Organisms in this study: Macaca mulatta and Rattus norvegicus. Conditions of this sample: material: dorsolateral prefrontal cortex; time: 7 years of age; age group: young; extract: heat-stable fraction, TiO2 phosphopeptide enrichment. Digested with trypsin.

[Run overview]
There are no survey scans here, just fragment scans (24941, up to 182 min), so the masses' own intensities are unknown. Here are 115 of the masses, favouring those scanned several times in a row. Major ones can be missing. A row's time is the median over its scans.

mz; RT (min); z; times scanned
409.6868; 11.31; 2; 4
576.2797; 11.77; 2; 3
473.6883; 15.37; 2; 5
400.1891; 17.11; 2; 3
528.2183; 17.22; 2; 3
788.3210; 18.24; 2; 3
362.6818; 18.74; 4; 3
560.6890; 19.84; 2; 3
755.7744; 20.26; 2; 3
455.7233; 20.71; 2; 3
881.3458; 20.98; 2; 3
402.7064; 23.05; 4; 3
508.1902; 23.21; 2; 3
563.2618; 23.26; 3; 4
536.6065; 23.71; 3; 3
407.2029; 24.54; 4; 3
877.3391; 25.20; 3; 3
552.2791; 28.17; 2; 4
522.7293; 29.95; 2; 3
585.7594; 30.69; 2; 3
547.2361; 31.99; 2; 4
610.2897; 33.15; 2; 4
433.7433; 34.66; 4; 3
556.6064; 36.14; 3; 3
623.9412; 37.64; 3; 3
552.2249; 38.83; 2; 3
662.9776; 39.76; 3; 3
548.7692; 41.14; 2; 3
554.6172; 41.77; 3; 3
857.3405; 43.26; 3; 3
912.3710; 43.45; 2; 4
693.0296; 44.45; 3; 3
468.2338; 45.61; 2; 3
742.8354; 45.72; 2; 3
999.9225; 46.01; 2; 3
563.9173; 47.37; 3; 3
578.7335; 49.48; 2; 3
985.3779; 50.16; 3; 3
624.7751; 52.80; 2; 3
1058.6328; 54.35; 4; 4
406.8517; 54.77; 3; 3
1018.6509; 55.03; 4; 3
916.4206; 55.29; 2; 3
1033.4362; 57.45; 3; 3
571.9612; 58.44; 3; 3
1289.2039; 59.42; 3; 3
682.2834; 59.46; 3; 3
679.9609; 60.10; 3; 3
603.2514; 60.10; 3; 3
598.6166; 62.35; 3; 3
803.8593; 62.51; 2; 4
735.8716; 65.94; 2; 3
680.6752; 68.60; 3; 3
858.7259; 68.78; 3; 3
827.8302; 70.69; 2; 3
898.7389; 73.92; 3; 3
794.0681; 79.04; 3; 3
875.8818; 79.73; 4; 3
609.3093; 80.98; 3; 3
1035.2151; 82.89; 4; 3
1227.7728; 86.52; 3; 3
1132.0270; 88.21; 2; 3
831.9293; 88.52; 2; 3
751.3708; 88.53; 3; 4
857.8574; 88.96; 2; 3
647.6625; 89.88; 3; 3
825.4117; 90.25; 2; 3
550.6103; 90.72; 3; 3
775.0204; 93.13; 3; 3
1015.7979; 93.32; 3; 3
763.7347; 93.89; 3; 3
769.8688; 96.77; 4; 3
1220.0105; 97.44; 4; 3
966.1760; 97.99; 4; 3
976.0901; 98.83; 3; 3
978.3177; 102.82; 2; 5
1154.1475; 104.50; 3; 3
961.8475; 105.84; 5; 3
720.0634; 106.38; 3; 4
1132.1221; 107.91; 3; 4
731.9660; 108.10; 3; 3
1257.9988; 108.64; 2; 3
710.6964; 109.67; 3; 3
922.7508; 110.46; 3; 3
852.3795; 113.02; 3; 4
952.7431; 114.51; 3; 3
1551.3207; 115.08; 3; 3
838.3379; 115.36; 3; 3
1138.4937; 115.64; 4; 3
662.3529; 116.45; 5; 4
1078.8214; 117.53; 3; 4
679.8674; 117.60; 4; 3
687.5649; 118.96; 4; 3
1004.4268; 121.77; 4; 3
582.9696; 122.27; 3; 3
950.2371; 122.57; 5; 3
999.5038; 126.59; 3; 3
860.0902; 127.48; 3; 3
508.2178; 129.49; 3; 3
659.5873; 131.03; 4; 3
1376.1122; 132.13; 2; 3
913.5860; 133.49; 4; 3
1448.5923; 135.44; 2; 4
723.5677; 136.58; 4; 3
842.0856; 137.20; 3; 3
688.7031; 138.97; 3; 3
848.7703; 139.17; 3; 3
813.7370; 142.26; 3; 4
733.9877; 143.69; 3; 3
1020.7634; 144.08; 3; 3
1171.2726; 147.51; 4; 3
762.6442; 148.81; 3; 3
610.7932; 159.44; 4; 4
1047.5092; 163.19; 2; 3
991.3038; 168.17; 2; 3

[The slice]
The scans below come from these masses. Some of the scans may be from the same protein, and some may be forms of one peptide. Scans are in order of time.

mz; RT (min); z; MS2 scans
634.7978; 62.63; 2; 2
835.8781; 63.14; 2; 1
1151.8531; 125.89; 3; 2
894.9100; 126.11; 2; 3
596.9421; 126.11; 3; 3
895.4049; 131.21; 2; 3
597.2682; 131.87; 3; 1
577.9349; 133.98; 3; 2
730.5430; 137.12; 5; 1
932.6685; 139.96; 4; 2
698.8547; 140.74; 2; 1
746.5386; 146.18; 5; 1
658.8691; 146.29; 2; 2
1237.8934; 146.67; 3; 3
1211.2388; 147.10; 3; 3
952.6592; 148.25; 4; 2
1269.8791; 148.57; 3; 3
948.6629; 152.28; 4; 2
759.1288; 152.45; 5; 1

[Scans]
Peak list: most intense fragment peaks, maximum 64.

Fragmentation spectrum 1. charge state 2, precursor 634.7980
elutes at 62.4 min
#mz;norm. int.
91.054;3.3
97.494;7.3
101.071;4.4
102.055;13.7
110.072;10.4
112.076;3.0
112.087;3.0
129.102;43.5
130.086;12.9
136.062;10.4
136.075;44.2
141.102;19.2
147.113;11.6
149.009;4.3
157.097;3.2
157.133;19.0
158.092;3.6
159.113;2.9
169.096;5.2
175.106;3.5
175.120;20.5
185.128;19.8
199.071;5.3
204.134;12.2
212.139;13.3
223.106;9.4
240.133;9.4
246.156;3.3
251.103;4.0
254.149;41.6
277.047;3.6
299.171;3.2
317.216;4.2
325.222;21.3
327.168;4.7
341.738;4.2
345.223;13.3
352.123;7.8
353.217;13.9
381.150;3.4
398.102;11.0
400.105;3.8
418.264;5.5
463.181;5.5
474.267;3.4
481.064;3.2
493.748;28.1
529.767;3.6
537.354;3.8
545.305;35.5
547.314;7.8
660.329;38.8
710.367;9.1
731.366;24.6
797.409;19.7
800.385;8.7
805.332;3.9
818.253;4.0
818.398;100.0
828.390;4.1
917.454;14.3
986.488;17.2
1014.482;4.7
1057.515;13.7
Candidate sequences:
1) LAS[Phospho]VSADAEVAR | almost certain
Protein: Microtubule-associated protein (EGK_04746, G7N8T0)
Identified fragments: 175.12 y1 +R | 246.16 y2 +A | 345.22 y3 +V | 474.27 y4 +E | 545.31 y5 +A | 660.33 y6 +D | 731.37 y7 +A | 818.40 y8 +S | 185.13 b2 +LA | 352.12 b3 +S[Phospho] | 158.09 y1-NH3 | 800.39 y8-H2O | 986.49 y10-H3PO4 | 493.75 y10-H3PO4++ | 254.15 b3-H3PO4 | 353.22 b4-H3PO4 | 157.13 a2 | 102.06 immonium E | 112.09 immonium R-NH3

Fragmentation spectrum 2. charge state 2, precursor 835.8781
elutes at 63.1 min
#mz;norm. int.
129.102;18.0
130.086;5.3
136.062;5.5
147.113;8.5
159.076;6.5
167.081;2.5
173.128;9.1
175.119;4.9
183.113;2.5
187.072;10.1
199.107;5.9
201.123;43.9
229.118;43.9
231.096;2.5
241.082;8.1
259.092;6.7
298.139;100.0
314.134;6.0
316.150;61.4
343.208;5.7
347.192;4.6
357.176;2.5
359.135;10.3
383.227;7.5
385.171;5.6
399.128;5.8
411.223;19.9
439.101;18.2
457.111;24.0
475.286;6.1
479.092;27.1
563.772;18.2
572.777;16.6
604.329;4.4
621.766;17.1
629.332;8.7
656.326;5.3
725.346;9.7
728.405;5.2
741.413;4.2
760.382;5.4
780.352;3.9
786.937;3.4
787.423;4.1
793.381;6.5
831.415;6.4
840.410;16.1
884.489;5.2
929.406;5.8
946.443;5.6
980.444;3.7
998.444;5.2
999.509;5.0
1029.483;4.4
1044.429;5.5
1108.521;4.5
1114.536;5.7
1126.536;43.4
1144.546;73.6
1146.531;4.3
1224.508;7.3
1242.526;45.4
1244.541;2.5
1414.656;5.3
Candidate sequences:
1) DLSIPTDASS[Phospho]EKAEK | more likely than not
2) DLSIPTDAS[Phospho]SEKAEK | less likely
Protein: Microtubule-associated protein (EGK_04746, G7N8T0)
Identified fragments under the best match: 147.11 y1 +K | 347.19 y3 +AE | 475.29 y4 +K | 604.33 y5 +E | 1044.43 y9 | 1242.53 y11 +PT | 621.77 y11++ | 229.12 b2 +DL | 316.15 b3 +S | 129.10 y1-H2O | 130.09 y1-NH3 | 760.38 y7-H3PO4 | 831.42 y8-H3PO4 | 946.44 y9-H3PO4 | 1144.55 y11-H3PO4 | 1224.51 y11-H2O | 572.78 y11-H3PO4++ | 298.14 b3-H2O | 411.22 b4-H2O | 201.12 a2 | 159.08 AS internal | 187.07 DA internal | 199.11 PT internal | 314.13 PTD internal | 385.17 PTDA internal

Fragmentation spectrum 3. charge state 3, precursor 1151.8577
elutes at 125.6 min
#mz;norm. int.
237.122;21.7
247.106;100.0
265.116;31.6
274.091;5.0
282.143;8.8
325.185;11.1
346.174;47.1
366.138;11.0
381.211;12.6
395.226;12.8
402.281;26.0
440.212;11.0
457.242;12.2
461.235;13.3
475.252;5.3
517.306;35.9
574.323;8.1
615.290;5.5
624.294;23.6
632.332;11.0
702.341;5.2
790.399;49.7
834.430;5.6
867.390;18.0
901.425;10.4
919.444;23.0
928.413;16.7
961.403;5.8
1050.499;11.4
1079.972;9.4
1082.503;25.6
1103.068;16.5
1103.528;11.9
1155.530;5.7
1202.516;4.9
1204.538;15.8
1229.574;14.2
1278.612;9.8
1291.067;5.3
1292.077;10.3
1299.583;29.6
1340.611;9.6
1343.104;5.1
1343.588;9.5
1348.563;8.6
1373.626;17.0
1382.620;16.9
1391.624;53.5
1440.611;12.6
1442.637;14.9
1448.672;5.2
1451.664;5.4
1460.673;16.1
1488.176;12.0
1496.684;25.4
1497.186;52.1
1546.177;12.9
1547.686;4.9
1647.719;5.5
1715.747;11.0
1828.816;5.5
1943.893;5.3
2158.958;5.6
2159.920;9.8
Candidate sequences:
1) YTVPLPSPVQDSENLS[Phospho]GESGSFYEGTDDKVR | less likely
2) YTVPLPSPVQDSENLSGES[Phospho]GSFYEGTDDKVR | less likely
3) YTVPLPSPVQDS[Phospho]ENLSGESGSFYEGTDDKVR | less likely
Protein: Microtubule-associated protein (EGK_04746, G7N8T0)
Identified fragments under the best match: 402.28 y3 +KVR | 517.31 y4 +D | 632.33 y5 +D | 790.40 y7 +GT | 919.44 y8 +E | 1082.50 y9 +Y | 1229.57 y10 +F | 615.29 y10++ | 1373.63 y12 +GS | 1348.56 y24++ | 1440.61 y26++ +PS | 265.12 b2 +YT | 461.24 b4 +VP | 574.32 b5 +L | 901.43 y8-H2O | 1299.58 y11-NH3 | 1442.64 y13-H2O | 1715.75 y16-H3PO4 | 1828.82 y17-H3PO4 | 2158.96 y20-H3PO4 | 1079.97 y20-H3PO4++ | 1343.10 y25-H3PO4++ | 1391.62 y26-H3PO4++ | 1496.68 y28-H3PO4++ | 247.11 b2-H2O | 346.17 b3-H2O | 237.12 a2 | 282.14 PSP internal | 325.19 PVQ internal | 381.21 PSPV internal | 395.23 PLPS internal | 440.21 PVQD internal | 624.29 PSPVQD internal | 1497.19 y28-H3PO4++ iso1

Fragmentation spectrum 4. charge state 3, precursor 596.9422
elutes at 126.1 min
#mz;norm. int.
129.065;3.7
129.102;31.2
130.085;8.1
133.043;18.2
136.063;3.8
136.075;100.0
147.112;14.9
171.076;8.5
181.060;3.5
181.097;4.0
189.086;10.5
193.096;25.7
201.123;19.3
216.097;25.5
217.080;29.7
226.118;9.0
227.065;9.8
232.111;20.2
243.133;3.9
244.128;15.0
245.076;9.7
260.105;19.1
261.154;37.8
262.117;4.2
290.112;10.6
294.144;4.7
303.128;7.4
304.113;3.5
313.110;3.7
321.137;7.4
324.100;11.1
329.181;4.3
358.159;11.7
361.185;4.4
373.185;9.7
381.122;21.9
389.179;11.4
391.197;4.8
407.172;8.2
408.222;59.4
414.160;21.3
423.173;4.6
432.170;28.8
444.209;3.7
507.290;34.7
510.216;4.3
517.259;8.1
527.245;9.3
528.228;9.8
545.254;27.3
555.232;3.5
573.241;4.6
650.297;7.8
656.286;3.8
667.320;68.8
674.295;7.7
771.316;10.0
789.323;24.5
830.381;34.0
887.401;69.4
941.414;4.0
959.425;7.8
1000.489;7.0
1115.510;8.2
Candidate sequences:
1) TDSQLEDLGYC[Carbamidomethyl]VFNK | almost certain
Protein: Microtubule-associated protein (EGK_04746, G7N8T0)
Identified fragments: 147.11 y1 +K | 261.15 y2 +N | 408.22 y3 +F | 507.29 y4 +V | 667.32 y5 +C[Carbamidomethyl] | 830.38 y6 +Y | 887.40 y7 +G | 444.21 y7++ | 1000.49 y8 +L | 1115.51 y9 +D | 217.08 b2 +TD | 304.11 b3 +S | 432.17 b4 +Q | 545.25 b5 +L | 674.30 b6 +E | 789.32 b7 +D | 959.43 b9 +LG | 129.10 y1-H2O | 130.09 y1-NH3 | 244.13 y2-NH3 | 391.20 y3-NH3 | 650.30 y5-NH3 | 414.16 b4-H2O | 527.25 b5-H2O | 528.23 b5-NH3 | 656.29 b6-H2O | 771.32 b7-H2O | 941.41 b9-H2O | 189.09 a2 | 517.26 a5 | 216.10 SQ internal | 227.07 ED-H2O internal | 232.11 C[Carbamidomethyl]V-CO internal | 243.13 LE internal | 245.08 ED internal | 260.11 C[Carbamidomethyl]V internal | 262.12 FN internal | 324.10 YC[Carbamidomethyl] internal | 329.18 SQL internal | 358.16 LED internal | 361.19 VFN internal | 381.12 GYC[Carbamidomethyl] internal | 407.17 C[Carbamidomethyl]VF internal | 133.04 immonium C(cam) | 136.08 immonium Y

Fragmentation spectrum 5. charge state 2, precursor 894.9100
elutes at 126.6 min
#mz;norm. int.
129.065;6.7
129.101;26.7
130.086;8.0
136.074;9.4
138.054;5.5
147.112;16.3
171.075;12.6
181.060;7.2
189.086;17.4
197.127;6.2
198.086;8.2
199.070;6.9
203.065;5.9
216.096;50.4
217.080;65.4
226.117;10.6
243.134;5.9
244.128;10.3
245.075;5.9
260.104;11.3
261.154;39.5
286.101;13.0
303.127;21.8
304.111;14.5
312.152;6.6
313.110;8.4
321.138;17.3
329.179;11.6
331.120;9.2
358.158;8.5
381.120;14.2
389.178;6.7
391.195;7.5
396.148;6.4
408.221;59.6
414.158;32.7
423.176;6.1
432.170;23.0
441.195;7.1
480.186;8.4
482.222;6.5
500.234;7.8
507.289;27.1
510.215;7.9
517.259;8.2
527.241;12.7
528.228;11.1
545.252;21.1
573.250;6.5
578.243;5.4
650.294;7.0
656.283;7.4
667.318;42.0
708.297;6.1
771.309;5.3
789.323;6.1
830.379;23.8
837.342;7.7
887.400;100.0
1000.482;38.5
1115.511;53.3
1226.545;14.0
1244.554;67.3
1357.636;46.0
The same neutral mass as scan 4, at another charge. Shared peaks include that scan's y2, y3, y4, y5, y6, y7, y8 and y9.
Candidate sequences:
1) TDSQLEDLGYC[Carbamidomethyl]VFNK | almost certain
Protein: Microtubule-associated protein (EGK_04746, G7N8T0)
Identified fragments: 147.11 y1 +K | 261.15 y2 +N | 408.22 y3 +F | 507.29 y4 +V | 667.32 y5 +C[Carbamidomethyl] | 830.38 y6 +Y | 887.40 y7 +G | 1000.48 y8 +L | 1115.51 y9 +D | 1244.55 y10 +E | 1357.64 y11 +L | 217.08 b2 +TD | 304.11 b3 +S | 432.17 b4 +Q | 545.25 b5 +L | 789.32 b7 +ED | 129.10 y1-H2O | 130.09 y1-NH3 | 244.13 y2-NH3 | 391.20 y3-NH3 | 650.29 y5-NH3 | 1226.55 y10-H2O | 199.07 b2-H2O | 286.10 b3-H2O | 414.16 b4-H2O | 527.24 b5-H2O | 528.23 b5-NH3 | 656.28 b6-H2O | 771.31 b7-H2O | 189.09 a2 | 517.26 a5 | 198.09 SQ-H2O internal | 203.07 DS internal | 216.10 SQ internal | 243.13 LE internal | 245.08 ED internal | 260.10 C[Carbamidomethyl]V internal | 313.11 DSQ-H2O internal | 329.18 SQL internal | 331.12 DSQ internal | 358.16 LED internal | 381.12 GYC[Carbamidomethyl] internal | 480.19 GYC[Carbamidomethyl]V internal | 136.07 immonium Y

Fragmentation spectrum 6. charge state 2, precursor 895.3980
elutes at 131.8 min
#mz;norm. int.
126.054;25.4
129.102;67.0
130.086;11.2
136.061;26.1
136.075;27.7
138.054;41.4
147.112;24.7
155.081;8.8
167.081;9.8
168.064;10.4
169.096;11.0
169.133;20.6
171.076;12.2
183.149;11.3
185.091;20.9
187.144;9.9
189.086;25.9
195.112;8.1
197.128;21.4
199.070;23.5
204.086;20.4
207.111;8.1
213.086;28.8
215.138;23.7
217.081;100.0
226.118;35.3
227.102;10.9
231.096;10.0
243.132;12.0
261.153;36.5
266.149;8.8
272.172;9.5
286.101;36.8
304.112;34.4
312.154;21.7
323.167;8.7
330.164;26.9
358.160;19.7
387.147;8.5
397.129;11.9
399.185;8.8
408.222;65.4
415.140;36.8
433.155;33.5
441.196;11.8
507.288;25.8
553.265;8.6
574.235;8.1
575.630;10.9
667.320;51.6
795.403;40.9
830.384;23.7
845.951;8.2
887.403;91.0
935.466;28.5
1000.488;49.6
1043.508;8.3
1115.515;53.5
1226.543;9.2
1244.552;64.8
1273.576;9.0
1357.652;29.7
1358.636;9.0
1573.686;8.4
Relative to scan 5, the neutral mass is about 0.98 Da heavier. Shared peaks include that scan's y4, y5, y6, y7, y8, y9, y10 and y11. Shifted by that mass: scan 5's b4 to 433.16.
Candidate sequences:
1) TDSQ[Deamidated]LEDLGYC[Carbamidomethyl]VFNK | almost certain
Protein: Microtubule-associated protein (EGK_04746, G7N8T0)
Identified fragments: 147.11 y1 +K | 261.15 y2 +N | 408.22 y3 +F | 507.29 y4 +V | 667.32 y5 +C[Carbamidomethyl] | 830.38 y6 +Y | 887.40 y7 +G | 1000.49 y8 +L | 1115.52 y9 +D | 1244.55 y10 +E | 1357.65 y11 +L | 217.08 b2 +TD | 304.11 b3 +S | 433.16 b4 +Q[Deamidated] | 129.10 y1-H2O | 130.09 y1-NH3 | 1226.54 y10-H2O | 199.07 b2-H2O | 286.10 b3-H2O | 415.14 b4-H2O | 189.09 a2 | 215.14 Q[Deamidated]L-CO internal | 243.13 Q[Deamidated]L internal | 312.15 SQ[Deamidated]L-H2O internal | 330.16 SQ[Deamidated]L internal | 358.16 LED internal | 136.08 immonium Y

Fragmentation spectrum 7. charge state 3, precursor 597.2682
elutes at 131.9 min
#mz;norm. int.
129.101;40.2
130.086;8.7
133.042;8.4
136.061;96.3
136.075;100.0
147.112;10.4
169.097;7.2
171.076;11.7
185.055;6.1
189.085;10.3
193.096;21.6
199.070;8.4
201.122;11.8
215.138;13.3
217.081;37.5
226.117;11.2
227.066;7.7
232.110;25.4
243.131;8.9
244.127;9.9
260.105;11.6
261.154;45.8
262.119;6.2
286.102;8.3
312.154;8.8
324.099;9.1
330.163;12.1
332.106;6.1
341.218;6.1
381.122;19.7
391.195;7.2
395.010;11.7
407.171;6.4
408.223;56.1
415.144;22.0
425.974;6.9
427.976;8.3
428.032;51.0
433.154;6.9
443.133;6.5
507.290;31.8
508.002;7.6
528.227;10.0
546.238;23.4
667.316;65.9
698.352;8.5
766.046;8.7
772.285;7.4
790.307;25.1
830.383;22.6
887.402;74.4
The same neutral mass as scan 6, in a different charge state and at about the same time. The peaks in common include that scan's b4, y1, y2, y3, y4, y5, y6 and y7.
Candidate sequences:
1) TDSQ[Deamidated]LEDLGYC[Carbamidomethyl]VFNK | almost certain
Protein: Microtubule-associated protein (EGK_04746, G7N8T0)
Identified fragments: 147.11 y1 +K | 261.15 y2 +N | 408.22 y3 +F | 507.29 y4 +V | 667.32 y5 +C[Carbamidomethyl] | 830.38 y6 +Y | 887.40 y7 +G | 217.08 b2 +TD | 433.15 b4 +SQ[Deamidated] | 546.24 b5 +L | 790.31 b7 +ED | 129.10 y1-H2O | 130.09 y1-NH3 | 244.13 y2-NH3 | 391.20 y3-NH3 | 199.07 b2-H2O | 286.10 b3-H2O | 415.14 b4-H2O | 528.23 b5-H2O | 189.09 a2 | 215.14 Q[Deamidated]L-CO internal | 232.11 C[Carbamidomethyl]V-CO internal | 243.13 Q[Deamidated]L internal | 260.11 C[Carbamidomethyl]V internal | 262.12 FN internal | 312.15 SQ[Deamidated]L-H2O internal | 324.10 YC[Carbamidomethyl] internal | 330.16 SQ[Deamidated]L internal | 332.11 DSQ[Deamidated] internal | 381.12 GYC[Carbamidomethyl] internal | 407.17 C[Carbamidomethyl]VF internal | 133.04 immonium C(cam) | 136.08 immonium Y

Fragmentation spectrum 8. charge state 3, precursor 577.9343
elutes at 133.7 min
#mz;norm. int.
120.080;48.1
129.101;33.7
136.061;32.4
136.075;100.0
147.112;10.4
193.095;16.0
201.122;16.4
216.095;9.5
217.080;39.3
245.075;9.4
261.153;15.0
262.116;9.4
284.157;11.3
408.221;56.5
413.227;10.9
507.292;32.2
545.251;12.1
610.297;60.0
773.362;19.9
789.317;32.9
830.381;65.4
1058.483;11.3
Against scan 4, the neutral mass is about 57.02 Da lighter. The peaks in common include scan 4's b2, b5, b7, y1, y2, y3 and y4. Shifted by that mass: scan 4's y5 to 610.30, y6 to 773.36, y7 to 830.38, y9 to 1058.48.
Candidate sequences:
1) TDSQLEDLGYCVFNK | almost certain
Protein: Microtubule-associated protein (EGK_04746, G7N8T0)
Identified fragments: 147.11 y1 +K | 261.15 y2 +N | 408.22 y3 +F | 507.29 y4 +V | 610.30 y5 +C | 773.36 y6 +Y | 830.38 y7 +G | 1058.48 y9 +DL | 217.08 b2 +TD | 545.25 b5 +SQL | 789.32 b7 +ED | 129.10 y1-H2O | 216.10 SQ internal | 245.08 ED internal | 262.12 FN internal | 120.08 immonium F | 136.08 immonium Y

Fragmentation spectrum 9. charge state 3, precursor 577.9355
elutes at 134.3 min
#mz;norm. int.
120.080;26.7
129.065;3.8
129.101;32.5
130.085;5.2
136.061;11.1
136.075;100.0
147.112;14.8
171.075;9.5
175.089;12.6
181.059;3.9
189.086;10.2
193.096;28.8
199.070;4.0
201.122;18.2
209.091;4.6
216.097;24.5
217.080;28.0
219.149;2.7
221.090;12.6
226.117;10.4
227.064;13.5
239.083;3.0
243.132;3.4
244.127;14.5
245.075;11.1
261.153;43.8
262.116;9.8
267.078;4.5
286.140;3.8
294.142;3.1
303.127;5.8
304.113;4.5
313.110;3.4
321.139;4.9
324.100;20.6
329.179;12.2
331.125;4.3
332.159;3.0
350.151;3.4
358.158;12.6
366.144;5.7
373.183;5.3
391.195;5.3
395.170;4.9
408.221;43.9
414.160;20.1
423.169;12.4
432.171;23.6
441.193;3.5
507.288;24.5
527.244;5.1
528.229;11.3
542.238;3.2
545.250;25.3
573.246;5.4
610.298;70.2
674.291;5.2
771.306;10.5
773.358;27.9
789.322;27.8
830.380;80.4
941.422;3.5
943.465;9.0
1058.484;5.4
Same precursor as scan 8. The peaks in common include that scan's y1, y2, y3, y4, y5, y6, y7 and y9.
Candidate sequences:
1) TDSQLEDLGYCVFNK | almost certain
Protein: Microtubule-associated protein (EGK_04746, G7N8T0)
Identified fragments: 147.11 y1 +K | 261.15 y2 +N | 408.22 y3 +F | 507.29 y4 +V | 610.30 y5 +C | 773.36 y6 +Y | 830.38 y7 +G | 943.47 y8 +L | 1058.48 y9 +D | 217.08 b2 +TD | 304.11 b3 +S | 432.17 b4 +Q | 545.25 b5 +L | 674.29 b6 +E | 789.32 b7 +D | 129.10 y1-H2O | 130.09 y1-NH3 | 244.13 y2-NH3 | 391.20 y3-NH3 | 199.07 b2-H2O | 414.16 b4-H2O | 527.24 b5-H2O | 528.23 b5-NH3 | 771.31 b7-H2O | 941.42 b9-H2O | 189.09 a2 | 193.10 GY-CO internal | 216.10 SQ internal | 221.09 GY internal | 227.06 ED-H2O internal | 239.08 YC-CO internal | 243.13 LE internal | 245.08 ED internal | 262.12 FN internal | 267.08 YC internal | 286.14 DLG internal | 313.11 DSQ-H2O internal | 324.10 GYC internal | 329.18 SQL internal | 331.13 DSQ internal | 350.15 CVF internal | 358.16 LED internal | 366.14 YCV internal | 423.17 GYCV internal | 120.08 immonium F | 136.08 immonium Y

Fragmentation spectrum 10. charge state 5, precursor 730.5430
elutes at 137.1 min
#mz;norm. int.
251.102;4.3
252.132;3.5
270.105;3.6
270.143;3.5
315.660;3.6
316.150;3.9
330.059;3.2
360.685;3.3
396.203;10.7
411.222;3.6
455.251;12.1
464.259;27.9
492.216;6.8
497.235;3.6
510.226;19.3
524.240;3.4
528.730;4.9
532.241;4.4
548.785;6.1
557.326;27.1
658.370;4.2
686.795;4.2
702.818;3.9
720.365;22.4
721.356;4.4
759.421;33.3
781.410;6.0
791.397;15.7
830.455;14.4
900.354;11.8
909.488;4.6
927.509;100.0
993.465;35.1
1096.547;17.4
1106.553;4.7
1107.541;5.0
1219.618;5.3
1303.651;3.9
Candidate sequences:
1) GHDLSPLASDILTNTSGSM[Oxidation]DEGDDYLPATTPALEK via the M+1 peak | more likely than not
2) GHDLSPLASDILTN[Deamidated]TSGSM[Oxidation]DEGDDYLPATTPALEK | less likely
Protein: Microtubule-associated protein (EGK_04746, G7N8T0)
Identified fragments under the best match: 557.33 y5 | 658.37 y6 +T | 759.42 y7 +T | 830.46 y8 +A | 927.51 y9 +P | 464.26 y9++ | 510.23 b5 | 720.37 b7 +PL | 360.69 b7++ | 791.40 b8 +A | 396.20 b8++ | 993.47 b10 +SD | 497.24 b10++ | 1106.55 b11 +I | 1219.62 b12 +L | 909.49 y9-H2O | 455.25 y9-H2O++ | 492.22 b5-H2O | 252.13 PAT-H2O internal | 270.14 PAT internal | 316.15 DLS internal | 411.22 PALE internal

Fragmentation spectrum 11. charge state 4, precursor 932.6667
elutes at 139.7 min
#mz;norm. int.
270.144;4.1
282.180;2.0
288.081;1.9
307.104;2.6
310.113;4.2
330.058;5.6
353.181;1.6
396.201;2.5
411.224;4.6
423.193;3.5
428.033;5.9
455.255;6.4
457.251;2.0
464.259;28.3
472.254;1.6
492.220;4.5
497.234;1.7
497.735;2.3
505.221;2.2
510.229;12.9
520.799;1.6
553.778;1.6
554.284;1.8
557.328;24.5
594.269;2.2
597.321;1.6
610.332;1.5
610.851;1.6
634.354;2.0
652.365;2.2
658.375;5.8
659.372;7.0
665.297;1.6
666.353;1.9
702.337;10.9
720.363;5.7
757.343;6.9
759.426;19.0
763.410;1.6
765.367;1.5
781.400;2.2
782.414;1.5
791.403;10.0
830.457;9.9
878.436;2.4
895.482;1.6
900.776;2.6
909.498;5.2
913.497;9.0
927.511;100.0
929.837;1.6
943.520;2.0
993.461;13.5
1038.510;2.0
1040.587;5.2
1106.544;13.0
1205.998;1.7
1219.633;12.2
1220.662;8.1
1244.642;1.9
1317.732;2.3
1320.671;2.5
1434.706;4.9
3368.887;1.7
Candidate sequences:
1) GHDLSPLASDILTNTS[Phospho]GSM[Oxidation]DEGDDYLPATTPALEK | less likely
2) GHDLSPLASDILTNTSGS[Phospho]M[Oxidation]DEGDDYLPATTPALEK | less likely
3) GHDLSPLASDILTNTSGSM[Oxidation]DEGDDY[Phospho]LPATTPALEK | less likely
4) GHDLSPLASDILTNT[Phospho]SGSM[Oxidation]DEGDDYLPATTPALEK | less likely
Protein: Microtubule-associated protein (EGK_04746, G7N8T0)
Identified fragments under the best match: 557.33 y5 | 658.38 y6 +T | 759.43 y7 +T | 830.46 y8 +A | 927.51 y9 +P | 464.26 y9++ | 1040.59 y10 +L | 520.80 y10++ | 310.11 b3 +GHD | 423.19 b4 +L | 510.23 b5 +S | 720.36 b7 +PL | 791.40 b8 +A | 396.20 b8++ | 878.44 b9 +S | 993.46 b10 +D | 497.23 b10++ | 1106.54 b11 +I | 553.78 b11++ | 1219.63 b12 +L | 1320.67 b13 +T | 1434.71 b14 +N | 909.50 y9-H2O | 455.26 y9-H2O++ | 492.22 b5-H2O | 763.41 a8 | 270.14 PAT internal | 282.18 PLA internal | 288.08 GDD internal | 411.22 PALE internal | 597.32 PLASDI internal | 554.28 b11++ iso1

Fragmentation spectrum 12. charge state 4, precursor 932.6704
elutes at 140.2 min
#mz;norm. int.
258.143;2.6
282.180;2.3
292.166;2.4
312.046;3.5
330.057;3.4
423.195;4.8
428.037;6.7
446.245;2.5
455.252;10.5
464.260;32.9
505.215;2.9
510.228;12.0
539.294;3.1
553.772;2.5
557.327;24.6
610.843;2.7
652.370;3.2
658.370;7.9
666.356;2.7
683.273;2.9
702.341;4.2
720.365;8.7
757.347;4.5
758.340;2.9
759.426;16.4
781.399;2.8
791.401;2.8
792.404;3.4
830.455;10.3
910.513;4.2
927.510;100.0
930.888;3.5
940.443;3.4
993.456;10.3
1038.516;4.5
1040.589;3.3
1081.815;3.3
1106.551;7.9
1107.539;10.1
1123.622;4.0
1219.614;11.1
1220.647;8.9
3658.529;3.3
Candidate sequences:
1) GHDLSPLASDILTNTS[Phospho]GSM[Oxidation]DEGDDYLPATTPALEK | less likely
2) GHDLSPLASDILTNTSGS[Phospho]M[Oxidation]DEGDDYLPATTPALEK | less likely
3) GHDLSPLASDILTNT[Phospho]SGSM[Oxidation]DEGDDYLPATTPALEK | less likely
4) GHDLSPLASDILT[Phospho]NTSGSM[Oxidation]DEGDDYLPATTPALEK | less likely
Protein: Microtubule-associated protein (EGK_04746, G7N8T0), if the peptide is right
Identified fragments under the best match: 557.33 y5 | 658.37 y6 +T | 759.43 y7 +T | 830.46 y8 +A | 927.51 y9 +P | 464.26 y9++ | 1040.59 y10 +L | 423.20 b4 | 510.23 b5 +S | 720.37 b7 +PL | 791.40 b8 +A | 993.46 b10 +SD | 1106.55 b11 +I | 553.77 b11++ | 1219.61 b12 +L | 258.14 y2-H2O | 455.25 y9-H2O++ | 282.18 PLA internal

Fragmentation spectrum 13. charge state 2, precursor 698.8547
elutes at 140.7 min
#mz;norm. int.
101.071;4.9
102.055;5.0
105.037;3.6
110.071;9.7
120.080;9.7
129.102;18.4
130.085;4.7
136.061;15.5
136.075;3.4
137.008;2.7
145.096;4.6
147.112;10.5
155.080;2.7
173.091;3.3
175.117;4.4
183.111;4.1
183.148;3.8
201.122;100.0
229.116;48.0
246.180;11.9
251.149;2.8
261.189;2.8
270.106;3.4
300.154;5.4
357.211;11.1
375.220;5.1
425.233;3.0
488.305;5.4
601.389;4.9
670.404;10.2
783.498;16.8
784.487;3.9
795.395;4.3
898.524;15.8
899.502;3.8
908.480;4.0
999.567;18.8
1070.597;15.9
Candidate sequences:
1) DLATDLS[Phospho]LIEVK | almost certain
Protein: Microtubule-associated protein (EGK_04746, G7N8T0)
Identified fragments: 147.11 y1 +K | 246.18 y2 +V | 375.22 y3 +E | 488.31 y4 +I | 601.39 y5 +L | 229.12 b2 +DL | 300.15 b3 +A | 129.10 y1-H2O | 130.09 y1-NH3 | 357.21 y3-H2O | 670.40 y6-H3PO4 | 783.50 y7-H3PO4 | 898.52 y8-H3PO4 | 999.57 y9-H3PO4 | 1070.60 y10-H3PO4 | 201.12 a2 | 145.10 AT-CO internal | 155.08 AT-H2O internal | 173.09 AT internal | 102.06 immonium E

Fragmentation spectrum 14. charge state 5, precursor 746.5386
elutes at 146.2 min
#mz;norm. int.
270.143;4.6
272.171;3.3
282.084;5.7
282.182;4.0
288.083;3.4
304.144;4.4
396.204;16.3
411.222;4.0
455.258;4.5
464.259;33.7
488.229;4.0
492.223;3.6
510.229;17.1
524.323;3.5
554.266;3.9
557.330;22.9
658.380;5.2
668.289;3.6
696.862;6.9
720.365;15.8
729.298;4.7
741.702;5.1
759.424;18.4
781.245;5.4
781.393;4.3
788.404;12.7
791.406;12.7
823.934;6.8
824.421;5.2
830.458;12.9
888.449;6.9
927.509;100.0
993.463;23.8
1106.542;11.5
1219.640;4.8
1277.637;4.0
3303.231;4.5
Candidate sequences:
1) GHDLSPLASDILTNTS[Phospho]GSM[Oxidation]DEGDDYLPATTPALEK via the M+1 peak | less likely
2) GHDLSPLASDILTNTSGS[Phospho]M[Oxidation]DEGDDYLPATTPALEK via the M+1 peak | less likely
3) GHDLSPLASDILTNT[Phospho]SGSM[Oxidation]DEGDDYLPATTPALEK via the M+1 peak | less likely
4) GHDLSPLASDILT[Phospho]NTSGSM[Oxidation]DEGDDYLPATTPALEK via the M+1 peak | less likely
Protein: Microtubule-associated protein (EGK_04746, G7N8T0), if the peptide is right
Identified fragments under the best match: 557.33 y5 | 658.38 y6 +T | 759.42 y7 +T | 830.46 y8 +A | 927.51 y9 +P | 464.26 y9++ | 510.23 b5 | 304.14 b6++ +P | 720.37 b7 +L | 791.41 b8 +A | 396.20 b8++ | 993.46 b10 +SD | 1106.54 b11 +I | 1219.64 b12 +L | 455.26 y9-H2O++ | 492.22 b5-H2O | 488.23 b10-H2O++ | 270.14 PAT internal | 282.18 PLA internal | 288.08 GDD internal | 411.22 PALE internal

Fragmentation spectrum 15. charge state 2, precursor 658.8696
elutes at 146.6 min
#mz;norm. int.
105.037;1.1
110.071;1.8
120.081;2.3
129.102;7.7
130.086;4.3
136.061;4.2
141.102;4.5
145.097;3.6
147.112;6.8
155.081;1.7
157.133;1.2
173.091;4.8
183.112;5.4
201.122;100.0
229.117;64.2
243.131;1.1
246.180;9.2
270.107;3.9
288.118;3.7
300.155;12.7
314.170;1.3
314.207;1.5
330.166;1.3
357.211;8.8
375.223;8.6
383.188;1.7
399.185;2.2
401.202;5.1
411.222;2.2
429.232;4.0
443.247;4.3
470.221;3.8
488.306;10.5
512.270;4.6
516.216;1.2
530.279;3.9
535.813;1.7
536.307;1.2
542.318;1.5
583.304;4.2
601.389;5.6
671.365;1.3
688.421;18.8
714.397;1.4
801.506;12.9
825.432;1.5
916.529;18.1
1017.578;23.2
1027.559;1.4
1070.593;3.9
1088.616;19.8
Relative to scan 13, this peptide measures about 79.97 Da lighter. Shared peaks include scan 13's b2, b3, y1, y2, y3, y4 and y5.
Candidate sequences:
1) DLATDLSLIEVK | almost certain
Protein: Microtubule-associated protein (EGK_04746, G7N8T0)
Identified fragments: 147.11 y1 +K | 246.18 y2 +V | 375.22 y3 +E | 488.31 y4 +I | 601.39 y5 +L | 688.42 y6 +S | 801.51 y7 +L | 916.53 y8 +D | 1017.58 y9 +T | 1088.62 y10 +A | 229.12 b2 +DL | 300.16 b3 +A | 401.20 b4 +T | 129.10 y1-H2O | 130.09 y1-NH3 | 357.21 y3-H2O | 383.19 b4-H2O | 201.12 a2 | 145.10 AT-CO internal | 155.08 AT-H2O internal | 173.09 AT internal | 243.13 IE internal | 270.11 ATD-H2O internal | 288.12 ATD internal | 314.21 LSL internal | 330.17 TDL internal | 429.23 DLSL internal | 443.25 SLIE internal

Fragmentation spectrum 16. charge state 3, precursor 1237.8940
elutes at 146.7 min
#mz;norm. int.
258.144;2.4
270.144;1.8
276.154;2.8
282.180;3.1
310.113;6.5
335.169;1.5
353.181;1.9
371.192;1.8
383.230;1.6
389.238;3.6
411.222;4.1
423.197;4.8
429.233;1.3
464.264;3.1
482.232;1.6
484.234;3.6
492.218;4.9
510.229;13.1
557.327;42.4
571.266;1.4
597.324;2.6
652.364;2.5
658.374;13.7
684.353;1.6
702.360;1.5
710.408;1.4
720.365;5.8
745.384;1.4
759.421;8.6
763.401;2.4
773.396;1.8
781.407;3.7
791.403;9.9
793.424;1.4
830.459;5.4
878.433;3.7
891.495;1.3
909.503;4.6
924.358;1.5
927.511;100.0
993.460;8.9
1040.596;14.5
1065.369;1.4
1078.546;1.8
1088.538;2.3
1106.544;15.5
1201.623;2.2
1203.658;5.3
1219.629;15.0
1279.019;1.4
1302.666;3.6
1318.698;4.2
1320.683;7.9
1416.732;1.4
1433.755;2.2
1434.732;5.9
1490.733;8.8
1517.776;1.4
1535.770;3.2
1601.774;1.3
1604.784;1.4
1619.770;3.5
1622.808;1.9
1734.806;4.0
Candidate sequences:
1) GHDLSPLASDILTNTSGS[Phospho]MDEGDDYLPATTPALEK | about even
2) GHDLSPLASDILTNTS[Phospho]GSMDEGDDYLPATTPALEK | less likely
Protein: Microtubule-associated protein (EGK_04746, G7N8T0)
Identified fragments under the best match: 276.15 y2 +EK | 389.24 y3 +L | 557.33 y5 +PA | 658.37 y6 +T | 759.42 y7 +T | 830.46 y8 +A | 927.51 y9 +P | 464.26 y9++ | 1040.60 y10 +L | 1203.66 y11 +Y | 1490.73 y14 +GDD | 1619.77 y15 +E | 1734.81 y16 +D | 310.11 b3 +GHD | 423.20 b4 +L | 510.23 b5 +S | 720.37 b7 +PL | 791.40 b8 +A | 878.43 b9 +S | 993.46 b10 +D | 1106.54 b11 +I | 1219.63 b12 +L | 1320.68 b13 +T | 1535.77 b15 +NT | 1622.81 b16 +S | 258.14 y2-H2O | 909.50 y9-H2O | 1601.77 y15-H2O | 492.22 b5-H2O | 702.36 b7-H2O | 773.40 b8-H2O | 1088.54 b11-H2O | 1201.62 b12-H2O | 1302.67 b13-H2O | 1604.78 b16-H2O | 482.23 a5 | 1078.55 a11 | 270.14 PAT internal | 282.18 PLA internal | 371.19 PATT internal | 383.23 LPAT internal | 411.22 PALE internal | 429.23 SDIL internal | 597.32 PLASDI internal

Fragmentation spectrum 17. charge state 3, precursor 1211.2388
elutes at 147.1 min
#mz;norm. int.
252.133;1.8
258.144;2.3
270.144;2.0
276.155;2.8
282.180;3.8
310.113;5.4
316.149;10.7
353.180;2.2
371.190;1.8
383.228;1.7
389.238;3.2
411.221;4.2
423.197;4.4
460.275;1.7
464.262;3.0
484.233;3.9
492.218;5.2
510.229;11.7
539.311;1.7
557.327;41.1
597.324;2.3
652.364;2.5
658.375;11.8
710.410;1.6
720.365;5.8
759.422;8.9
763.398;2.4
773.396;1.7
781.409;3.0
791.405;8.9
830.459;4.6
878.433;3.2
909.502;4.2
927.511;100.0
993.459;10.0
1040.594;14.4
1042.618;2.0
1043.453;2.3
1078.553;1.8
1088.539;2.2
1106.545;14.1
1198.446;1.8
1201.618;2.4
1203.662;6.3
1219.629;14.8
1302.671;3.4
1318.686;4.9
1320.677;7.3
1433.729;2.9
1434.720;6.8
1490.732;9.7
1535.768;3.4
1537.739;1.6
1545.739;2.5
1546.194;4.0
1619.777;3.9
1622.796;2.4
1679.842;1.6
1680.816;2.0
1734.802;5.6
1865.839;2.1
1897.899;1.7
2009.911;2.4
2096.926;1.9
Candidate sequences:
1) GHDLSPLASDILTNTSGSMDEGDDYLPATTPALEK | almost certain
Protein: Microtubule-associated protein (EGK_04746, G7N8T0)
Identified fragments: 276.16 y2 +EK | 389.24 y3 +L | 460.28 y4 +A | 557.33 y5 +P | 658.38 y6 +T | 759.42 y7 +T | 830.46 y8 +A | 927.51 y9 +P | 464.26 y9++ | 1040.59 y10 +L | 1203.66 y11 +Y | 1318.69 y12 +D | 1490.73 y14 +GD | 1619.78 y15 +E | 1734.80 y16 +D | 1865.84 y17 +M | 2009.91 y19 +GS | 2096.93 y20 +S | 310.11 b3 +GHD | 423.20 b4 +L | 510.23 b5 +S | 720.37 b7 +PL | 791.41 b8 +A | 878.43 b9 +S | 993.46 b10 +D | 1106.55 b11 +I | 1219.63 b12 +L | 1320.68 b13 +T | 1434.72 b14 +N | 1535.77 b15 +T | 1622.80 b16 +S | 1897.90 b19 +GSM | 258.14 y2-H2O | 909.50 y9-H2O | 492.22 b5-H2O | 773.40 b8-H2O | 1088.54 b11-H2O | 1201.62 b12-H2O | 1302.67 b13-H2O | 1078.55 a11 | 252.13 PAT-H2O internal | 270.14 PAT internal | 282.18 PLA internal | 316.15 DLS internal | 371.19 PATT internal | 383.23 LPAT internal | 411.22 PALE internal | 597.32 PLASDI internal

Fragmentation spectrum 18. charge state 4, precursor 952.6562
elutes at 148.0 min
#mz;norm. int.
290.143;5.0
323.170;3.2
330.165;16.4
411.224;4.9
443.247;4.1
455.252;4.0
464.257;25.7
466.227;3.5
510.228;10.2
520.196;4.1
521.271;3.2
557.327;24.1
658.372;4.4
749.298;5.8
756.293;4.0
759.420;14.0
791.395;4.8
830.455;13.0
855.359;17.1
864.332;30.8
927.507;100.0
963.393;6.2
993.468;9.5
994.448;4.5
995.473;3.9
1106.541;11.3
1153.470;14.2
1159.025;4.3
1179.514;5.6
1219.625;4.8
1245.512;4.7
Candidate sequences:
1) GHDLSPLASDILTNTS[Phospho]GS[Phospho]M[Oxidation]DEGDDYLPATTPALEK | less likely
2) GHDLSPLASDILTNT[Phospho]SGS[Phospho]M[Oxidation]DEGDDYLPATTPALEK | less likely
3) GHDLSPLASDILTNT[Phospho]S[Phospho]GSM[Oxidation]DEGDDYLPATTPALEK | less likely
4) GHDLSPLASDILT[Phospho]NTS[Phospho]GSM[Oxidation]DEGDDYLPATTPALEK | less likely
Protein: Microtubule-associated protein (EGK_04746, G7N8T0), if the peptide is right
Identified fragments under the best match: 557.33 y5 | 658.37 y6 +T | 759.42 y7 +T | 830.46 y8 +A | 927.51 y9 +P | 464.26 y9++ | 510.23 b5 | 791.40 b8 +PLA | 1106.54 b11 +SDI | 1219.63 b12 +L | 443.25 y4-NH3 | 455.25 y9-H2O++ | 411.22 PALE internal

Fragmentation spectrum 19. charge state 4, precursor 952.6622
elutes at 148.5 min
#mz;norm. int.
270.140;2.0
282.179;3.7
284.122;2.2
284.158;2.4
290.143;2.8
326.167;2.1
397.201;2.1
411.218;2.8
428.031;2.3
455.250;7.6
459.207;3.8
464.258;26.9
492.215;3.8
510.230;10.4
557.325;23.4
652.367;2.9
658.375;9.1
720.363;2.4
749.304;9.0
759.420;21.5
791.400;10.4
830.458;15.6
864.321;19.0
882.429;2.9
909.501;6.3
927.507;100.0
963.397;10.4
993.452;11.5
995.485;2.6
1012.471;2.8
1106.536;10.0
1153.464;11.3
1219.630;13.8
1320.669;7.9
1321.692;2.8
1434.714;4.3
Candidate sequences:
1) GHDLSPLASDILTNTS[Phospho]GS[Phospho]M[Oxidation]DEGDDYLPATTPALEK | less likely
2) GHDLSPLASDILTNT[Phospho]S[Phospho]GSM[Oxidation]DEGDDYLPATTPALEK | less likely
3) GHDLSPLASDILTNT[Phospho]SGS[Phospho]M[Oxidation]DEGDDYLPATTPALEK | less likely
4) GHDLSPLASDILTNTS[Phospho]GSM[Oxidation]DEGDDY[Phospho]LPATTPALEK | less likely
Protein: Microtubule-associated protein (EGK_04746, G7N8T0), if the peptide is right
Identified fragments under the best match: 557.33 y5 | 658.38 y6 +T | 759.42 y7 +T | 830.46 y8 +A | 927.51 y9 +P | 464.26 y9++ | 510.23 b5 | 720.36 b7 +PL | 791.40 b8 +A | 993.45 b10 +SD | 1106.54 b11 +I | 1219.63 b12 +L | 1320.67 b13 +T | 1434.71 b14 +N | 909.50 y9-H2O | 455.25 y9-H2O++ | 492.22 b5-H2O | 282.18 PLA internal | 411.22 PALE internal

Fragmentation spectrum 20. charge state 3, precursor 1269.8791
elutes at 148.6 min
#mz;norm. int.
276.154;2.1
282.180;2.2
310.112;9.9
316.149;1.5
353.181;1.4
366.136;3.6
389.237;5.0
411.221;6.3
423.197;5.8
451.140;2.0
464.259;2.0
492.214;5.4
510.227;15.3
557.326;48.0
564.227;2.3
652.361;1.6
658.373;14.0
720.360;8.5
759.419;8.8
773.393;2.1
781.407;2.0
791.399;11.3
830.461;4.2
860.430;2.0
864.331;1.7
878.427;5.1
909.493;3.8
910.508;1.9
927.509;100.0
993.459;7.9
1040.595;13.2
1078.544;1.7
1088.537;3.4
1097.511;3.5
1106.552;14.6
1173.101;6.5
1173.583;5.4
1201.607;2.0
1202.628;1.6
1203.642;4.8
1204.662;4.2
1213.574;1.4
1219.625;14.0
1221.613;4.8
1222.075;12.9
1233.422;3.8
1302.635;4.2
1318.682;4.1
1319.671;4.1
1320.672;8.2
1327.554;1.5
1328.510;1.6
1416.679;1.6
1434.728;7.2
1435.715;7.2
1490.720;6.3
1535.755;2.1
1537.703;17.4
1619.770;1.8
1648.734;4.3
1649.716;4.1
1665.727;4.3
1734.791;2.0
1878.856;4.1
Compared with scan 17, the neutral mass is about 175.92 Da heavier. Shared peaks include that scan's y9, y9++, y10, y11, y12, y14, y15 and y16.
Candidate sequences:
1) GHDLSPLASDILTNTS[Phospho]GS[Phospho]M[Oxidation]DEGDDYLPATTPALEK | highly likely
2) GHDLSPLASDILTNT[Phospho]S[Phospho]GSM[Oxidation]DEGDDYLPATTPALEK | less likely
3) GHDLSPLASDILTNT[Phospho]SGS[Phospho]M[Oxidation]DEGDDYLPATTPALEK | less likely
Protein: Microtubule-associated protein (EGK_04746, G7N8T0)
Identified fragments under the best match: 276.15 y2 +EK | 389.24 y3 +L | 557.33 y5 +PA | 658.37 y6 +T | 759.42 y7 +T | 830.46 y8 +A | 927.51 y9 +P | 464.26 y9++ | 1040.60 y10 +L | 1203.64 y11 +Y | 1318.68 y12 +D | 1490.72 y14 +GD | 1619.77 y15 +E | 1734.79 y16 +D | 310.11 b3 +GHD | 423.20 b4 +L | 510.23 b5 +S | 720.36 b7 +PL | 791.40 b8 +A | 878.43 b9 +S | 993.46 b10 +D | 1106.55 b11 +I | 1219.63 b12 +L | 1320.67 b13 +T | 1434.73 b14 +N | 1535.76 b15 +T | 909.49 y9-H2O | 1416.68 y13-NH3 | 492.21 b5-H2O | 773.39 b8-H2O | 860.43 b9-H2O | 1088.54 b11-H2O | 1201.61 b12-H2O | 1078.54 a11 | 282.18 PLA internal | 316.15 DLS internal | 411.22 PALE internal | 451.14 GDDY internal

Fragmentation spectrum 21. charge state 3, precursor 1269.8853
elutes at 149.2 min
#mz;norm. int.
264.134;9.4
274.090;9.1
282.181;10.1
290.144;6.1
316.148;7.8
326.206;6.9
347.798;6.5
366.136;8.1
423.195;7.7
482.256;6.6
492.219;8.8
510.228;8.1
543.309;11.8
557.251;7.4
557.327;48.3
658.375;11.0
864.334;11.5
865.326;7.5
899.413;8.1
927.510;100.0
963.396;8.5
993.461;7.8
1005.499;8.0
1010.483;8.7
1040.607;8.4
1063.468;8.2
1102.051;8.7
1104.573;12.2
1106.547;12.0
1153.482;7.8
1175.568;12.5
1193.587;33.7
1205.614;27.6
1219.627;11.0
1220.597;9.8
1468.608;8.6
Candidate sequences:
1) GHDLSPLASDILTNTS[Phospho]GS[Phospho]M[Oxidation]DEGDDYLPATTPALEK | less likely
2) GHDLSPLASDILTNT[Phospho]S[Phospho]GSM[Oxidation]DEGDDYLPATTPALEK | less likely
3) GHDLSPLASDILTNT[Phospho]SGS[Phospho]M[Oxidation]DEGDDYLPATTPALEK | less likely
4) GHDLSPLASDILTNTS[Phospho]GSM[Oxidation]DEGDDY[Phospho]LPATTPALEK | less likely
Protein: Microtubule-associated protein (EGK_04746, G7N8T0), if the peptide is right
Identified fragments under the best match: 557.33 y5 | 658.38 y6 +T | 927.51 y9 +PAT | 423.20 b4 | 510.23 b5 +S | 993.46 b10 | 1106.55 b11 +I | 1219.63 b12 +L | 492.22 b5-H2O | 282.18 PLA internal | 316.15 DLS internal

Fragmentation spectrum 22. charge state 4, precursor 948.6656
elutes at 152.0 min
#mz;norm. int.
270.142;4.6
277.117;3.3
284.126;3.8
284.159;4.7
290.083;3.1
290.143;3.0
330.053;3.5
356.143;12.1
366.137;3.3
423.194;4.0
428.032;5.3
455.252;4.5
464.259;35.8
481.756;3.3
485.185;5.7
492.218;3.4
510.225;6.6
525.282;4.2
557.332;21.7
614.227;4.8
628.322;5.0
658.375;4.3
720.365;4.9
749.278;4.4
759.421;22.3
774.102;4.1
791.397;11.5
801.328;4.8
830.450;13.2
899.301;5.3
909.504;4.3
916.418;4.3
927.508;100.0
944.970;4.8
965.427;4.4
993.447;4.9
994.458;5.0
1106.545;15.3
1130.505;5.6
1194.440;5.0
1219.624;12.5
Candidate sequences:
1) GHDLSPLASDILTNTS[Phospho]GS[Phospho]MDEGDDYLPATTPALEK | less likely
2) GHDLSPLASDILTNT[Phospho]SGS[Phospho]MDEGDDYLPATTPALEK | less likely
3) GHDLSPLASDILTNT[Phospho]S[Phospho]GSMDEGDDYLPATTPALEK | less likely
4) GHDLSPLASDILTNTS[Phospho]GSMDEGDDY[Phospho]LPATTPALEK | less likely
Protein: Microtubule-associated protein (EGK_04746, G7N8T0), if the peptide is right
Identified fragments under the best match: 557.33 y5 | 658.38 y6 +T | 759.42 y7 +T | 830.45 y8 +A | 927.51 y9 +P | 464.26 y9++ | 423.19 b4 | 510.23 b5 +S | 720.37 b7 +PL | 791.40 b8 +A | 993.45 b10 +SD | 1106.55 b11 +I | 1219.62 b12 +L | 909.50 y9-H2O | 455.25 y9-H2O++ | 492.22 b5-H2O | 270.14 PAT internal | 994.46 b10 iso1

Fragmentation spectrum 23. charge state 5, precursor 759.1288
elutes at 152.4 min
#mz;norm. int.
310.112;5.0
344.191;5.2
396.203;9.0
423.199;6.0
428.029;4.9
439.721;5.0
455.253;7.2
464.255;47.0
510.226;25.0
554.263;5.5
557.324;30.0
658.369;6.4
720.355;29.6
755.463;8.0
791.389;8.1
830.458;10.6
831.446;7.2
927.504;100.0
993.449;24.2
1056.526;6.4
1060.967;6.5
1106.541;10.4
Candidate sequences:
1) GHDLSPLASDILTNTS[Phospho]GS[Phospho]MDEGDDYLPATTPALEK | less likely
2) GHDLSPLASDILT[Phospho]NTSGS[Phospho]MDEGDDYLPATTPALEK | less likely
3) GHDLSPLASDILT[Phospho]NTS[Phospho]GSMDEGDDYLPATTPALEK | less likely
4) GHDLSPLASDILTNT[Phospho]SGS[Phospho]MDEGDDYLPATTPALEK | less likely
Protein: Microtubule-associated protein (EGK_04746, G7N8T0), if the peptide is right
Identified fragments under the best match: 557.32 y5 | 658.37 y6 +T | 830.46 y8 +AT | 927.50 y9 +P | 464.26 y9++ | 310.11 b3 +GHD | 423.20 b4 +L | 510.23 b5 +S | 720.36 b7 +PL | 791.39 b8 +A | 396.20 b8++ | 439.72 b9++ +S | 993.45 b10 +D | 1106.54 b11 +I | 455.25 y9-H2O++

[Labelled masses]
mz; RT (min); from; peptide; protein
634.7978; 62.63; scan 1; LAS[Phospho]VSADAEVAR; Microtubule-associated protein (G7N8T0)
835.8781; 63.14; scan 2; DLSIPTDASS[Phospho]EKAEK (site uncertain); Microtubule-associated protein (G7N8T0)
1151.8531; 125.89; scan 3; YTVPLPSPVQDSENLS[Phospho]GESGSFYEGTDDKVR (site uncertain); Microtubule-associated protein (G7N8T0)
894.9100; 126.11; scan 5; TDSQLEDLGYC[Carbamidomethyl]VFNK; Microtubule-associated protein (G7N8T0)
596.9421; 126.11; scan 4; TDSQLEDLGYC[Carbamidomethyl]VFNK; Microtubule-associated protein (G7N8T0)
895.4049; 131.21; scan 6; TDSQ[Deamidated]LEDLGYC[Carbamidomethyl]VFNK; Microtubule-associated protein (G7N8T0)
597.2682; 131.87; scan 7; TDSQ[Deamidated]LEDLGYC[Carbamidomethyl]VFNK; Microtubule-associated protein (G7N8T0)
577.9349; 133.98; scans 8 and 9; TDSQLEDLGYCVFNK; Microtubule-associated protein (G7N8T0)
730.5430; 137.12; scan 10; GHDLSPLASDILTNTSGSM[Oxidation]DEGDDYLPATTPALEK via the M+1 peak (uncertain); Microtubule-associated protein (G7N8T0)
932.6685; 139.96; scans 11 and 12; GHDLSPLASDILTNTS[Phospho]GSM[Oxidation]DEGDDYLPATTPALEK (site uncertain); Microtubule-associated protein (G7N8T0)
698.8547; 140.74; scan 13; DLATDLS[Phospho]LIEVK; Microtubule-associated protein (G7N8T0)
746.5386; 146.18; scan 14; GHDLSPLASDILTNTS[Phospho]GSM[Oxidation]DEGDDYLPATTPALEK via the M+1 peak (only a guess); Microtubule-associated protein (G7N8T0), if the peptide is right
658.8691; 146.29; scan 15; DLATDLSLIEVK; Microtubule-associated protein (G7N8T0)
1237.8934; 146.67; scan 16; GHDLSPLASDILTNTSGS[Phospho]MDEGDDYLPATTPALEK (site uncertain); Microtubule-associated protein (G7N8T0)
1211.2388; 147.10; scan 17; GHDLSPLASDILTNTSGSMDEGDDYLPATTPALEK; Microtubule-associated protein (G7N8T0)
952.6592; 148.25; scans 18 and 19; GHDLSPLASDILTNTS[Phospho]GS[Phospho]M[Oxidation]DEGDDYLPATTPALEK (only a guess); Microtubule-associated protein (G7N8T0), if the peptide is right
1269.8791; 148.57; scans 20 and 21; GHDLSPLASDILTNTS[Phospho]GS[Phospho]M[Oxidation]DEGDDYLPATTPALEK (site uncertain); Microtubule-associated protein (G7N8T0)
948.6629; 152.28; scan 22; GHDLSPLASDILTNTS[Phospho]GS[Phospho]MDEGDDYLPATTPALEK (only a guess); Microtubule-associated protein (G7N8T0), if the peptide is right
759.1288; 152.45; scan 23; GHDLSPLASDILTNTS[Phospho]GS[Phospho]MDEGDDYLPATTPALEK (only a guess); Microtubule-associated protein (G7N8T0), if the peptide is right

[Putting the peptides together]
- Scans 1, 2, 3, 4, 5, 6, 7, 8, 9, 10, 11, 13, 15, 16, 17 and 20: 6 peptides of Microtubule-associated protein (EGK_04746, G7N8T0). These scans cover residues 721-755, 819-830, 860-905, 907-918 and 1003-1017 of its 1827 residues. Scans 12, 14, 18, 19, 21, 22 and 23 may belong here too.